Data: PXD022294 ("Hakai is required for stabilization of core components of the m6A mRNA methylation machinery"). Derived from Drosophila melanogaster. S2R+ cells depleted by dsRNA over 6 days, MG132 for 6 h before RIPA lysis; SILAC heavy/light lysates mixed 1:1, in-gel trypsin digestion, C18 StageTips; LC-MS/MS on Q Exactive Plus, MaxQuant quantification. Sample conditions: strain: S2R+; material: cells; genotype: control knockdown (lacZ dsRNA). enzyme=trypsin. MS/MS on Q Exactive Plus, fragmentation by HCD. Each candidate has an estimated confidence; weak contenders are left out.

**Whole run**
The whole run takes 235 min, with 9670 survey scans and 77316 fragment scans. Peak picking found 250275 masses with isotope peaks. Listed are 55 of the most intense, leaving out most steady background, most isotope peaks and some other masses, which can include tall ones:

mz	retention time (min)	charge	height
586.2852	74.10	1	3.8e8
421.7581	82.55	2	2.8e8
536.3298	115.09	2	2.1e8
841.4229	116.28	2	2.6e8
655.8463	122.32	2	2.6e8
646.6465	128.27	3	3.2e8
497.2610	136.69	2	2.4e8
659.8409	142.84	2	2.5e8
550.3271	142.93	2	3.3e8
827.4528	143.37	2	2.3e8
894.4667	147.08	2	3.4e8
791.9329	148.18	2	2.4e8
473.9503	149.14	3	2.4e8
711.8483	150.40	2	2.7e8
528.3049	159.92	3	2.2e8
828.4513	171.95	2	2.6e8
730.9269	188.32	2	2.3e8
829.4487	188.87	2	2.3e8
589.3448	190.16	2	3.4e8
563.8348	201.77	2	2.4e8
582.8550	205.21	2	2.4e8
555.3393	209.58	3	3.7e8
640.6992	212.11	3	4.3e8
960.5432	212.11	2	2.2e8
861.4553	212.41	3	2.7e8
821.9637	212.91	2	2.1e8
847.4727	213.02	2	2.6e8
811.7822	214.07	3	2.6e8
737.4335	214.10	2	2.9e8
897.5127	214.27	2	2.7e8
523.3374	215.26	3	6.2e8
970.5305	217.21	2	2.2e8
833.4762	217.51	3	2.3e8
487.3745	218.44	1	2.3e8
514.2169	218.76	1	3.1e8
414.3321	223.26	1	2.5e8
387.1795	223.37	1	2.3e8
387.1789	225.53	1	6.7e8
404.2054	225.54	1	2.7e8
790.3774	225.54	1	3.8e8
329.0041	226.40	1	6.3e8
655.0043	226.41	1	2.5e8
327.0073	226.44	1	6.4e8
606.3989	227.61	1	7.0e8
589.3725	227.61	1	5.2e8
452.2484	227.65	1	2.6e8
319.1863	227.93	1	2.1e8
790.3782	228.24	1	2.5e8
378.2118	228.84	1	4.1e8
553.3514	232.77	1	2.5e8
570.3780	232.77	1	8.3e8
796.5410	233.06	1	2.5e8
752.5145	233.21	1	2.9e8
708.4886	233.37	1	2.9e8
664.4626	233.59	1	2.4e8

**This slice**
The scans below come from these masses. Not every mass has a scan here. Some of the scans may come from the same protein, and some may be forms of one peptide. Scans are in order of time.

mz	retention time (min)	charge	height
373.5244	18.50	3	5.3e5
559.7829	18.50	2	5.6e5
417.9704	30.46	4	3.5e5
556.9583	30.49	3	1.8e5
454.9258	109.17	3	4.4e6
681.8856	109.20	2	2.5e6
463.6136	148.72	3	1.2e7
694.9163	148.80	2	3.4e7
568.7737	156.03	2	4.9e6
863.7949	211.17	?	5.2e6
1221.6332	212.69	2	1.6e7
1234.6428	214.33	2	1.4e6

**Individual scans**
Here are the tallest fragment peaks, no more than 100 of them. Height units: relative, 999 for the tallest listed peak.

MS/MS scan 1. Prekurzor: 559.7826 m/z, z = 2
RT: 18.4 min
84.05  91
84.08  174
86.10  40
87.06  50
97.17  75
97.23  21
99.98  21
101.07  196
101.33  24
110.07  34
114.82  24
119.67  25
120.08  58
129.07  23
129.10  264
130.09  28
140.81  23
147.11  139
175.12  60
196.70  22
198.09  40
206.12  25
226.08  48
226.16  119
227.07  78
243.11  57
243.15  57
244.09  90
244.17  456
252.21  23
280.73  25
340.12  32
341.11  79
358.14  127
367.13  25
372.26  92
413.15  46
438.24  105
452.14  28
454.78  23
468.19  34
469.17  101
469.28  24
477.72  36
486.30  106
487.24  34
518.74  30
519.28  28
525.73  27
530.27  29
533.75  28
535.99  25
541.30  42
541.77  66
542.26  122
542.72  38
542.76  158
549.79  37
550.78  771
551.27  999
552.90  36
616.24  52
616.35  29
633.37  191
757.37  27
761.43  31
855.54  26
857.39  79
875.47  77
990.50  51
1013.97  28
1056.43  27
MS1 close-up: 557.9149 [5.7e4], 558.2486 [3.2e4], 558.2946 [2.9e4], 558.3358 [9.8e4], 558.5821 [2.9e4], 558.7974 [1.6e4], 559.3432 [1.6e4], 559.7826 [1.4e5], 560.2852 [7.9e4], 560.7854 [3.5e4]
Ranking: {"QDNQFNKPK": 0.99}
Source protein: Insulin-degrading enzyme (Ide, P22817)
What each peak is: 147.11 [y1] | 244.17 [y2] | 372.26 [y3] | 486.30 [y4] | 633.37 [y5] | 761.43 [y6] | 875.47 [y7] | 438.24 [y7²⁺] | 990.50 [y8] | 244.09 [b2] | 358.14 [b3] | 129.10 [y1-H2O] | 130.09 [y1-NH3] | 226.16 [y2-H2O] | 469.28 [y4-NH3] | 616.35 [y5-NH3] | 487.24 [y8-NH3²⁺] | 226.08 [b2-H2O] | 227.07 [b2-NH3] | 340.12 [b3-H2O] | 341.11 [b3-NH3] | 468.19 [b4-H2O] | 469.17 [b4-NH3] | 616.24 [b5-NH3] | 857.39 [b7-H2O] | 477.72 [b8-H2O²⁺] | 101.07 [a1] | 550.78 [prec-H2O²⁺] | 551.27 [prec-NH3²⁺] | 243.11 [int NQ] | 243.15 [int NK] | 84.05 [Imm-Q-NH3] | 84.08 [Imm-K-NH3] | 87.06 [Imm-N] | 120.08 [Imm-F]

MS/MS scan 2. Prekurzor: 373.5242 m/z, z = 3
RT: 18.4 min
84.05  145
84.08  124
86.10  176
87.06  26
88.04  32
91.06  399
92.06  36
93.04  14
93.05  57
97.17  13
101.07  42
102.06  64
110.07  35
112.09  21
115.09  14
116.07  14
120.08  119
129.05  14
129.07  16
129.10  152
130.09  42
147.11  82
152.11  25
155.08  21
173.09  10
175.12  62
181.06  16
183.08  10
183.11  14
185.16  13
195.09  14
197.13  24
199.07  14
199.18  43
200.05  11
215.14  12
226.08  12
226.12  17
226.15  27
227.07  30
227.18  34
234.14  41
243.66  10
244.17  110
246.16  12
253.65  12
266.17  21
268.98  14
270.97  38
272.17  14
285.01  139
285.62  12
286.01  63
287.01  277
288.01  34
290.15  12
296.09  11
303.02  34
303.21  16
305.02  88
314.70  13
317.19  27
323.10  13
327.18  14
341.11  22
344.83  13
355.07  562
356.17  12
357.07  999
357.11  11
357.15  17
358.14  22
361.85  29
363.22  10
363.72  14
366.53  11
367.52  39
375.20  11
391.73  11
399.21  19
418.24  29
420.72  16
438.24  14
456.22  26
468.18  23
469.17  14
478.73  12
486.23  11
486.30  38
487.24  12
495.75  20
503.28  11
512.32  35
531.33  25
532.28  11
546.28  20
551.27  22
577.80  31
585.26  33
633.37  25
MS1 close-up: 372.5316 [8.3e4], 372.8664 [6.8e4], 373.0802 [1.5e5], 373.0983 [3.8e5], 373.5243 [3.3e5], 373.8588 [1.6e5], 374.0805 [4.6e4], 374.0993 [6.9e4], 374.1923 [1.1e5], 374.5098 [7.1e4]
The same neutral mass as scan 1, in a different charge state and at about the same time. The peaks in common include scan 1's b3, y1, y2, y4, y5 and y7²⁺.
Ranking: {"QDNQFNKPK": 0.90}
Source protein: Insulin-degrading enzyme (Ide, P22817)
What each peak is: 147.11 [y1] | 244.17 [y2] | 486.30 [y4] | 243.66 [y4²⁺] | 633.37 [y5] | 317.19 [y5²⁺] | 438.24 [y7²⁺] | 495.75 [y8²⁺] | 358.14 [b3] | 129.10 [y1-H2O] | 130.09 [y1-NH3] | 226.15 [y2-H2O] | 487.24 [y8-NH3²⁺] | 226.08 [b2-H2O] | 227.07 [b2-NH3] | 341.11 [b3-NH3] | 468.18 [b4-H2O] | 469.17 [b4-NH3] | 101.07 [a1] | 367.52 [prec-H2O³⁺] | 84.05 [Imm-Q-NH3] | 84.08 [Imm-K-NH3] | 87.06 [Imm-N] | 88.04 [Imm-D] | 120.08 [Imm-F]

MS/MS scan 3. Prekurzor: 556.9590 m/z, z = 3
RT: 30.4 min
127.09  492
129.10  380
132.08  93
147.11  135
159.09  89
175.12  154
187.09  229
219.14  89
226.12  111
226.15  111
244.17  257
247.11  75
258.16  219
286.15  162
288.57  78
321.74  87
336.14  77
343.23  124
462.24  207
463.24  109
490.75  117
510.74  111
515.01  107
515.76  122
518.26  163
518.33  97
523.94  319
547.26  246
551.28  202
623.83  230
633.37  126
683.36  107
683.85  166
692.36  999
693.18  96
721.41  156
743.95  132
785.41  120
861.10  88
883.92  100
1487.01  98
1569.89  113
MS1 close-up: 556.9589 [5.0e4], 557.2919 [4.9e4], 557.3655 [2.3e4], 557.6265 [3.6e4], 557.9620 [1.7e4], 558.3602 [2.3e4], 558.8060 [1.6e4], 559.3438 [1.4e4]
Against scan 2, this peptide measures about 550.30 Da heavier. Recurring here: that scan's y1, y2 and y5.
Ranking: {"VWHKQDNQFNKPK": 0.95}
Source protein: Insulin-degrading enzyme (Ide, P22817)
What each peak is: 147.11 [y1] | 244.17 [y2] | 633.37 [y5] | 623.83 [y10²⁺] | 692.36 [y11²⁺] | 785.41 [y12²⁺] | 523.94 [y12³⁺] | 286.15 [b2] | 129.10 [y1-H2O] | 226.15 [y2-H2O] | 683.36 [y11-H2O²⁺] | 683.85 [y11-NH3²⁺] | 258.16 [a2] | 551.28 [prec-NH3³⁺] | 159.09 [Imm-W]

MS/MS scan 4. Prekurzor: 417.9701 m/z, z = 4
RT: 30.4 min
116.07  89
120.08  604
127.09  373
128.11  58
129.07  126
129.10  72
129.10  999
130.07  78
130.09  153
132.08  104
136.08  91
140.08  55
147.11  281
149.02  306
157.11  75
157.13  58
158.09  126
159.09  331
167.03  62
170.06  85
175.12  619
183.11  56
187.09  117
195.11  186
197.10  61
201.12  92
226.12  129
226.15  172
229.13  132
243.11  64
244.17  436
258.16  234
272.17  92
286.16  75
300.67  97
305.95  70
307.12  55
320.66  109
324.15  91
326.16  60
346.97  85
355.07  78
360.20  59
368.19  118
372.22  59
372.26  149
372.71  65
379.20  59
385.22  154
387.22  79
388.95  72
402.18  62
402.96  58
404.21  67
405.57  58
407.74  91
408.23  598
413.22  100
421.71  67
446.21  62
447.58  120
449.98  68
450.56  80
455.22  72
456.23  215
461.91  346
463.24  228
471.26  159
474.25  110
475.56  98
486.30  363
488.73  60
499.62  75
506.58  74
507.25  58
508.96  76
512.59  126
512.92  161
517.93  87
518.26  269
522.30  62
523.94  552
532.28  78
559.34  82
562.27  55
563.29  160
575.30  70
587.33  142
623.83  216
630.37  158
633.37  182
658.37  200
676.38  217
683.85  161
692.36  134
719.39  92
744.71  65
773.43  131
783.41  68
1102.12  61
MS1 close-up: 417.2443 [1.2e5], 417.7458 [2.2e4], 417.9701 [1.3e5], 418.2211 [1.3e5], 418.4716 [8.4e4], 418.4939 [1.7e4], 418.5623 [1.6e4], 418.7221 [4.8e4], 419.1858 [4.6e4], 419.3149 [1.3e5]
The same neutral mass as scan 3, at another charge and at about the same time. Shared peaks include that scan's b2, y1, y2, y5, y10²⁺, y11²⁺ and y12³⁺.
Ranking: {"VWHKQDNQFNKPK": 0.98}
Source protein: Insulin-degrading enzyme (Ide, P22817)
What each peak is: 147.11 [y1] | 244.17 [y2] | 372.26 [y3] | 486.30 [y4] | 633.37 [y5] | 623.83 [y10²⁺] | 692.36 [y11²⁺] | 461.91 [y11³⁺] | 523.94 [y12³⁺] | 286.16 [b2] | 129.10 [y1-H2O] | 130.09 [y1-NH3] | 226.15 [y2-H2O] | 372.71 [y6-NH3²⁺] | 683.85 [y11-NH3²⁺] | 446.21 [b7-NH3²⁺] | 258.16 [a2] | 120.08 [Imm-F] | 159.09 [Imm-W]

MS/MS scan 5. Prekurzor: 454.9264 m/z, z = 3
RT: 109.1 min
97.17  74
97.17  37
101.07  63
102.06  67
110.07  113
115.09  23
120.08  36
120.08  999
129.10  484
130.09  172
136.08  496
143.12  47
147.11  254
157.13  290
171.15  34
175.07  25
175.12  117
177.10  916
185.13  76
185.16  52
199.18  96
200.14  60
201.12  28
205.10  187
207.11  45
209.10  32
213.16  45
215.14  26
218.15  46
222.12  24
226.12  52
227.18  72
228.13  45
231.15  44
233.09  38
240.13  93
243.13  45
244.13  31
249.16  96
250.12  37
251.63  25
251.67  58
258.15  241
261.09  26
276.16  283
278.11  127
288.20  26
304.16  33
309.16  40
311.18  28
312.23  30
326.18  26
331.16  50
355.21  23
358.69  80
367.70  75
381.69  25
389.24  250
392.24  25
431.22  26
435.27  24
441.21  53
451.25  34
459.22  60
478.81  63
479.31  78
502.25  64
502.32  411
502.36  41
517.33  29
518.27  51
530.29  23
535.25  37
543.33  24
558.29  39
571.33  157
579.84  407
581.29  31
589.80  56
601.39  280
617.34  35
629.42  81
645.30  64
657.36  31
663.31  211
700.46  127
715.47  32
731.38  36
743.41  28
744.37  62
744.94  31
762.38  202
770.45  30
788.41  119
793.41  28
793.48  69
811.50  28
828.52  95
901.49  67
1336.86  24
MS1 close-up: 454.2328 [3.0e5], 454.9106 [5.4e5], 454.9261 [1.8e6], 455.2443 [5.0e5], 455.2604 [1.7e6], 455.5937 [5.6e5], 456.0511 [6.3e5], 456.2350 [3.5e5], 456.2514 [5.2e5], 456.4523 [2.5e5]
Ranking: {"GFSDKQVVLLEK": 0.99}
Source protein: Insulin-degrading enzyme (Ide, P22817)
What each peak is: 147.11 [y1] | 276.16 [y2] | 389.24 [y3] | 502.32 [y4] | 251.67 [y4²⁺] | 601.39 [y5] | 700.46 [y6] | 828.52 [y7] | 478.81 [y8²⁺] | 579.84 [y10²⁺] | 205.10 [b2] | 535.25 [b5] | 663.31 [b6] | 762.38 [b7] | 381.69 [b7²⁺] | 431.22 [b8²⁺] | 129.10 [y1-H2O] | 130.09 [y1-NH3] | 258.15 [y2-H2O] | 811.50 [y7-NH3] | 571.33 [y10-NH3²⁺] | 645.30 [b6-H2O] | 744.37 [b7-H2O] | 177.10 [a2] | 185.16 [int VL-CO] | 199.18 [int LL-CO] | 200.14 [int QV-CO] | 213.16 [int VL] | 215.14 [int LE-CO] | 227.18 [int LL] | 228.13 [int QV] | 243.13 [int LE] | 244.13 [int DK] | 312.23 [int VVL] | 331.16 [int SDK] | 459.22 [int SDKQ] | 101.07 [Imm-Q] | 102.06 [Imm-E] | 120.08 [Imm-F]

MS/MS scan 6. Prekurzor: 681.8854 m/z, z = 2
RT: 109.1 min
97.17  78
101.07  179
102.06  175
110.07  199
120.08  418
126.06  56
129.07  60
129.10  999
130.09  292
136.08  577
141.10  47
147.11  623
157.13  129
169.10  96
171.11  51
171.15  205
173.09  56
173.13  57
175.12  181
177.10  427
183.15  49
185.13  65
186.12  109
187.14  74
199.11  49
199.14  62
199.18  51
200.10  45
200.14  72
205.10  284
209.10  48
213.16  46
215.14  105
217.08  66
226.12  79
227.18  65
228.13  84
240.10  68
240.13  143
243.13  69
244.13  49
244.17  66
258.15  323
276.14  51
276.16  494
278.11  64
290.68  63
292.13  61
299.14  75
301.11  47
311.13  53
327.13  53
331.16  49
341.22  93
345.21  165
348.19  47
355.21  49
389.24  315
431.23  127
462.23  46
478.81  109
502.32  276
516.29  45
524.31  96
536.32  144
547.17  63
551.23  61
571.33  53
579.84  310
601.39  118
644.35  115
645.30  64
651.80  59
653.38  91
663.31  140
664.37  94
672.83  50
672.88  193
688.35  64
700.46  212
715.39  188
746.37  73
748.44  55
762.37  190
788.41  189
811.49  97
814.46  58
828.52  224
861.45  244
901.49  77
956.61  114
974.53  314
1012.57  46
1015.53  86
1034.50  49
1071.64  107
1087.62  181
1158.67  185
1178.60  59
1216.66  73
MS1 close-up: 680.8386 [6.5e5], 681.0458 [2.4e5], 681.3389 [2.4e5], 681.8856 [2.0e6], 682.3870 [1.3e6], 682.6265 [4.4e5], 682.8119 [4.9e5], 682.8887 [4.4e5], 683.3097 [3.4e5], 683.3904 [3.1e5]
Same neutral mass as scan 5, at another charge and at about the same time. The peaks in common include scan 5's y2, y3, y4, y5, y6, y7, y8²⁺ and y10²⁺.
Ranking: {"GFSDKQVVLLEK": 0.99}
Source protein: Insulin-degrading enzyme (Ide, P22817)
What each peak is: 147.11 [y1] | 276.16 [y2] | 389.24 [y3] | 502.32 [y4] | 601.39 [y5] | 700.46 [y6] | 828.52 [y7] | 956.61 [y8] | 478.81 [y8²⁺] | 1071.64 [y9] | 536.32 [y9²⁺] | 1158.67 [y10] | 579.84 [y10²⁺] | 653.38 [y11²⁺] | 205.10 [b2] | 292.13 [b3] | 663.31 [b6] | 762.37 [b7] | 861.45 [b8] | 431.23 [b8²⁺] | 974.53 [b9] | 1087.62 [b10] | 1216.66 [b11] | 129.10 [y1-H2O] | 130.09 [y1-NH3] | 258.15 [y2-H2O] | 811.49 [y7-NH3] | 571.33 [y10-NH3²⁺] | 645.30 [b6-H2O] | 177.10 [a2] | 672.88 [prec-H2O²⁺] | 171.15 [int VV-CO] | 199.14 [int VV] | 199.18 [int LL-CO] | 200.14 [int QV-CO] | 213.16 [int VL] | 215.14 [int LE-CO] | 227.18 [int LL] | 228.13 [int QV] | 243.13 [int LE] | 244.13 [int DK] | 331.16 [int SDK] | 101.07 [Imm-Q] | 102.06 [Imm-E] | 120.08 [Imm-F]

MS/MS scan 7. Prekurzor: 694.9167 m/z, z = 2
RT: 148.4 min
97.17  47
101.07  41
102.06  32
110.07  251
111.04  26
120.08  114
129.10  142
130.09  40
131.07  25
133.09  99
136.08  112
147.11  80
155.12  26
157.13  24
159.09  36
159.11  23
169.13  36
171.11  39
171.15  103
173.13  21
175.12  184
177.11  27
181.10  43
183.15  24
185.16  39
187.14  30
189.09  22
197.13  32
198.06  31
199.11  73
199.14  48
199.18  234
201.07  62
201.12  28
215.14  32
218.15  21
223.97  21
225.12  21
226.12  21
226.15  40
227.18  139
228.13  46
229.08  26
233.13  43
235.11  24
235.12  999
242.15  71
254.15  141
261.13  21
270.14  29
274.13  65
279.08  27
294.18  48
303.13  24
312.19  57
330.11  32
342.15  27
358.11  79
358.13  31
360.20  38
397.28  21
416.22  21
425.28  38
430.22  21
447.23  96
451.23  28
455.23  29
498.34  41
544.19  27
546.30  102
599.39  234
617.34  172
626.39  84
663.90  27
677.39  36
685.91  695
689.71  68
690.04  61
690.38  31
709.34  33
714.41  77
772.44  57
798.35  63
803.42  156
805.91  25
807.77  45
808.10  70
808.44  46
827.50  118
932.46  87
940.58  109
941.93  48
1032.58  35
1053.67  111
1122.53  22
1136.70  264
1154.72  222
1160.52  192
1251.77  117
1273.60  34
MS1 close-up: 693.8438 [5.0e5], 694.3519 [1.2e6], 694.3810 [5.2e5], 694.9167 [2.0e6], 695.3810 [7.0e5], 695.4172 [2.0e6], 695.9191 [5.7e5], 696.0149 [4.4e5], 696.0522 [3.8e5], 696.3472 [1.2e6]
Ranking: {"HPTIILDTPILR": 0.99}
Source protein: Insulin-degrading enzyme (Ide, P22817)
What each peak is: 175.12 [y1] | 498.34 [y4] | 599.39 [y5] | 714.41 [y6] | 827.50 [y7] | 940.58 [y8] | 1053.67 [y9] | 1154.72 [y10] | 1251.77 [y11] | 626.39 [y11²⁺] | 235.12 [b2] | 1136.70 [y10-H2O] | 772.44 [b7-H2O] | 685.91 [prec-H2O²⁺] | 171.11 [int PT-CO] | 181.10 [int PT-H2O] | 187.14 [int TI-CO] | 197.13 [int TI-H2O] | 199.11 [int PT] | 199.18 [int II-CO] | 215.14 [int TI] | 227.18 [int II] | 294.18 [int PTI-H2O] | 312.19 [int PTI] | 425.28 [int PTII] | 110.07 [Imm-H]

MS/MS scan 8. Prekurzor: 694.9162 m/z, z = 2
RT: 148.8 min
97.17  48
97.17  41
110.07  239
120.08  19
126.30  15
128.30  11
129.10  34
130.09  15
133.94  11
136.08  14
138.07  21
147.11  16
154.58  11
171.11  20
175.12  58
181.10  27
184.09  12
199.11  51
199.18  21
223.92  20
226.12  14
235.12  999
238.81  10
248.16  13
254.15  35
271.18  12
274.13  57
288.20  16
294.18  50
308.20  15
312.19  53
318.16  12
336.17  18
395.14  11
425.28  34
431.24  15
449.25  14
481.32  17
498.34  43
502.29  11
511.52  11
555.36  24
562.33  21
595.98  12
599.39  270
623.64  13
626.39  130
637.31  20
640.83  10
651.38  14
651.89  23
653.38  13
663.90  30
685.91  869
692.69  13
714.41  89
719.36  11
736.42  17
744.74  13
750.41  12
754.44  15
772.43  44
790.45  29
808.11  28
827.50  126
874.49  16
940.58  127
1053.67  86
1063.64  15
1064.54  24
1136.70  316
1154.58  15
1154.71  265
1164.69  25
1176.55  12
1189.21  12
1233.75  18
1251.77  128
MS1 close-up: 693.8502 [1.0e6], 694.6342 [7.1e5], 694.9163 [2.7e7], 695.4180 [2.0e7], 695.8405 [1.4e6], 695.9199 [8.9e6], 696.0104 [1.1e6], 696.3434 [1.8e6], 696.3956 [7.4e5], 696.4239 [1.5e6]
Same precursor as scan 7 and at about the same time. Recurring here: that scan's y5, y6, y7, y8, y9, y10, y11 and y11²⁺.
Ranking: {"HPTIILDTPILR": 0.99}
Source protein: Insulin-degrading enzyme (Ide, P22817)
What each peak is: 175.12 [y1] | 288.20 [y2] | 498.34 [y4] | 599.39 [y5] | 714.41 [y6] | 827.50 [y7] | 940.58 [y8] | 1053.67 [y9] | 1154.71 [y10] | 1251.77 [y11] | 626.39 [y11²⁺] | 235.12 [b2] | 336.17 [b3] | 449.25 [b4] | 562.33 [b5] | 790.45 [b7] | 271.18 [y2-NH3] | 481.32 [y4-NH3] | 1136.70 [y10-H2O] | 1233.75 [y11-H2O] | 318.16 [b3-H2O] | 431.24 [b4-H2O] | 772.43 [b7-H2O] | 685.91 [prec-H2O²⁺] | 171.11 [int PT-CO] | 181.10 [int PT-H2O] | 199.11 [int PT] | 294.18 [int PTI-H2O] | 312.19 [int PTI] | 425.28 [int PTII] | 653.38 [int PTIILD] | 110.07 [Imm-H]

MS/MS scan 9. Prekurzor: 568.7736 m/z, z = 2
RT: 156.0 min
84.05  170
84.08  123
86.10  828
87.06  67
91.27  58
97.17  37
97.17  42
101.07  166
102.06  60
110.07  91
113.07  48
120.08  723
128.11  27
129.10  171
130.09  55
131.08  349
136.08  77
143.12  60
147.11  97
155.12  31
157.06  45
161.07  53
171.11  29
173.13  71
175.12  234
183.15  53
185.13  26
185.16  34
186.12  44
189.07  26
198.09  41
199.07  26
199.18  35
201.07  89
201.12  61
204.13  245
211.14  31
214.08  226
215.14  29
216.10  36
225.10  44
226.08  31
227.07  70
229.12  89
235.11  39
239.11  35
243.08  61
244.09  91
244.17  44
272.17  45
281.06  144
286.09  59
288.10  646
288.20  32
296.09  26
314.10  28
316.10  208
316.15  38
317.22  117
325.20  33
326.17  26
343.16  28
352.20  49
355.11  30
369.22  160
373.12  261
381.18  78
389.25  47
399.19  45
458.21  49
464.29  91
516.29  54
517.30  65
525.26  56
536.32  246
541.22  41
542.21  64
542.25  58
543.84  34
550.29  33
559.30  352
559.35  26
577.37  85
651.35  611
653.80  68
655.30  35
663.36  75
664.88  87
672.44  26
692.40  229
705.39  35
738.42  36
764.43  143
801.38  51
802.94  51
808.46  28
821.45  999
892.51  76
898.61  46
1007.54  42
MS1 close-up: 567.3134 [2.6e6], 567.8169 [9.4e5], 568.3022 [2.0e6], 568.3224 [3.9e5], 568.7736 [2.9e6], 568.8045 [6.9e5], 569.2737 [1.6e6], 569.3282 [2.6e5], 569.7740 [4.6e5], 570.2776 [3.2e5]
Ranking: {"SC(+125.05)GIDFTIR": 0.99}
Source protein: Insulin-degrading enzyme (Ide, P22817)
What each peak is: 175.12 [y1] | 288.20 [y2] | 389.25 [y3] | 536.32 [y4] | 651.35 [y5] | 764.43 [y6] | 821.45 [y7] | 525.26 [y8²⁺] | 316.10 [b2] | 373.12 [b3] | 355.11 [b3-H2O] | 288.10 [a2] | 143.12 [int GI-CO] | 171.11 [int GI] | 201.12 [int ID-CO] | 215.14 [int TI] | 229.12 [int ID] | 286.09 [int C(+125.05)G] | 86.10 [Imm-L/I] | 120.08 [Imm-F]

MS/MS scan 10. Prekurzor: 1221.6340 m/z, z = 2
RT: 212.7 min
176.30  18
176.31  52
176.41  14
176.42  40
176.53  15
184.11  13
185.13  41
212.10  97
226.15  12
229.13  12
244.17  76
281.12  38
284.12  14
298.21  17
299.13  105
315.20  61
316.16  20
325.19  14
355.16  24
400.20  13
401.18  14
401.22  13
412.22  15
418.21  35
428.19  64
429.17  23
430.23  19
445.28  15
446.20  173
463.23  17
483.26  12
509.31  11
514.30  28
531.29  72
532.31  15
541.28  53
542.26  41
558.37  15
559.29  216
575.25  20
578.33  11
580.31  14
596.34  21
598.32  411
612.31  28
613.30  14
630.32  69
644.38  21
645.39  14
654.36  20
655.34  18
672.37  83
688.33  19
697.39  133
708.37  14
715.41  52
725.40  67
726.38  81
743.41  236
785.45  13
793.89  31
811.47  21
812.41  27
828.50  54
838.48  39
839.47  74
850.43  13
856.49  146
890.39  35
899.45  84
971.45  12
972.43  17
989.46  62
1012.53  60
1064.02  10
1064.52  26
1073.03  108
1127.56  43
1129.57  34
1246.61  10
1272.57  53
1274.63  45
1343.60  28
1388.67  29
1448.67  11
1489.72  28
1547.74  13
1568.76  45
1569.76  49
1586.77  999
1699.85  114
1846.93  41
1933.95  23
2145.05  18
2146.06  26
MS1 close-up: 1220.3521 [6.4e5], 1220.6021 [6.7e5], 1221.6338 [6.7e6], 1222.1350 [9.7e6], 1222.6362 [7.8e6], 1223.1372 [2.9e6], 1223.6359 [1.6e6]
Ranking: {"LALPNSFIPTNFDISDVPADAPK": 0.99}
Source protein: Insulin-degrading enzyme (Ide, P22817)
What each peak is: 244.17 [y2] | 315.20 [y3] | 430.23 [y4] | 598.32 [y6] | 697.39 [y7] | 812.41 [y8] | 899.45 [y9] | 1012.53 [y10] | 1127.56 [y11] | 1274.63 [y12] | 1388.67 [y13] | 1489.72 [y14] | 1586.77 [y15] | 793.89 [y15²⁺] | 1699.85 [y16] | 850.43 [y16²⁺] | 1846.93 [y17] | 1933.95 [y18] | 2145.05 [y20] | 1073.03 [y20²⁺] | 1129.57 [y21²⁺] | 185.13 [b2] | 298.21 [b3] | 509.31 [b5] | 596.34 [b6] | 743.41 [b7] | 856.49 [b8] | 226.15 [y2-H2O] | 412.22 [y4-H2O] | 483.26 [y5-H2O] | 580.31 [y6-H2O] | 1568.76 [y15-H2O] | 1569.76 [y15-NH3] | 1064.02 [y20-H2O²⁺] | 1064.52 [y20-NH3²⁺] | 578.33 [b6-H2O] | 725.40 [b7-H2O] | 726.38 [b7-NH3] | 838.48 [b8-H2O] | 839.47 [b8-NH3] | 715.41 [a7] | 828.50 [a8] | 184.11 [int PN-CO] | 212.10 [int PN] | 281.12 [int PNS-H2O] | 284.12 [int PAD] | 299.13 [int PNS] | 325.19 [int LPN] | 355.16 [int PADA] | 446.20 [int PNSF] | 559.29 [int PNSFI] | 575.25 [int PTNFD] | 688.33 [int PTNFDI] | 2146.06 [y20+i]

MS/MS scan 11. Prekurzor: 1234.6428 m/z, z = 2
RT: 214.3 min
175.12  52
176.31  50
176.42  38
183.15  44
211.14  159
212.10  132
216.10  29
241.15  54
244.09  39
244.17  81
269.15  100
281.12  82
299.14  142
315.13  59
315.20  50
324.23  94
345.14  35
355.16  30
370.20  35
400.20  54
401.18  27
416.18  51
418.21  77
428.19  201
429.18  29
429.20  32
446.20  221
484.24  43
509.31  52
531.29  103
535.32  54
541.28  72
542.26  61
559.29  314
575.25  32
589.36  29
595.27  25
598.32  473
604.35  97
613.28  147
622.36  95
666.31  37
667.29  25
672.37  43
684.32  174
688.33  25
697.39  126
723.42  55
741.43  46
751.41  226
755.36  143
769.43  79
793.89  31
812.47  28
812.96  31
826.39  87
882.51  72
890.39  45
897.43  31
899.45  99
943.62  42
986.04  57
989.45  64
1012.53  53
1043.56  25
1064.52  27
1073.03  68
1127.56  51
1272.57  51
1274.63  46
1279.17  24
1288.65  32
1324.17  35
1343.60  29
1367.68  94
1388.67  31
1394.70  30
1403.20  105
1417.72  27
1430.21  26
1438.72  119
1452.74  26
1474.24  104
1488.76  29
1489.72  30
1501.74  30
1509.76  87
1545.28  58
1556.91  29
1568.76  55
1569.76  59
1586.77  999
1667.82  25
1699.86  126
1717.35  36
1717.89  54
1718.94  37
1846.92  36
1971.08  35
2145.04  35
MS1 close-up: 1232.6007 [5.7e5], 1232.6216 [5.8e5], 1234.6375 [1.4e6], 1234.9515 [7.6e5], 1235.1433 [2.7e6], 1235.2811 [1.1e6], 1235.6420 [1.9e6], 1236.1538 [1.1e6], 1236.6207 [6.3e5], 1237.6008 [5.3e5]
Relative to scan 10, the neutral mass is about 26.02 Da heavier. Recurring here: scan 10's y13, y14, y15, y15²⁺, y16, y17, y20 and y20²⁺. Shifted by that mass: scan 10's b2 to 211.14, b3 to 324.23, b5 to 535.32, b6 to 622.36, b7 to 769.43.
Ranking: {"(+26.02)-LALPNSFIPTNFDISDVPADAPK": 0.85}
Source protein: Insulin-degrading enzyme (Ide, P22817)
What each peak is: 244.17 [y2] | 315.20 [y3] | 598.32 [y6] | 697.39 [y7] | 899.45 [y9] | 1012.53 [y10] | 1127.56 [y11] | 1274.63 [y12] | 1388.67 [y13] | 1489.72 [y14] | 1586.77 [y15] | 793.89 [y15²⁺] | 1699.86 [y16] | 1846.92 [y17] | 2145.04 [y20] | 1073.03 [y20²⁺] | 211.14 [b2] | 324.23 [b3] | 535.32 [b5] | 622.36 [b6] | 769.43 [b7] | 882.51 [b8] | 484.24 [y5-NH3] | 1568.76 [y15-H2O] | 1064.52 [y20-NH3²⁺] | 604.35 [b6-H2O] | 751.41 [b7-H2O] | 183.15 [a2] | 741.43 [a7] | 212.10 [int PN] | 216.10 [int TN] | 281.12 [int PNS-H2O] | 299.14 [int PNS] | 355.16 [int PADA] | 446.20 [int PNSF] | 559.29 [int PNSFI] | 575.25 [int PTNFD] | 688.33 [int PTNFDI] | 1569.76 [y15-H2O+i]

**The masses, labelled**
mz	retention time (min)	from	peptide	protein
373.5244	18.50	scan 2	QDNQFNKPK	Ide
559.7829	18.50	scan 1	QDNQFNKPK	Ide
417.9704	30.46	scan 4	VWHKQDNQFNKPK	Ide
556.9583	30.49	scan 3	VWHKQDNQFNKPK	Ide
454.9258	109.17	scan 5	GFSDKQVVLLEK	Ide
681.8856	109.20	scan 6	GFSDKQVVLLEK	Ide
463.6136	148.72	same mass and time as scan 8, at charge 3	HPTIILDTPILR	Ide
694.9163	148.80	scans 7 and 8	HPTIILDTPILR	Ide
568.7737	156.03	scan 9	SC(+125.05)GIDFTIR	Ide
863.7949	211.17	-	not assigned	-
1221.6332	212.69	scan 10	LALPNSFIPTNFDISDVPADAPK	Ide
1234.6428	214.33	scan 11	(+26.02)-LALPNSFIPTNFDISDVPADAPK	Ide

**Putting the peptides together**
- Scans 1, 2, 3, 4, 5, 6, 7, 8, 9, 10 and 11: 6 peptides of Insulin-degrading enzyme (Ide, P22817). These scans cover residues 497-544 and 597-617 of its 990 residues.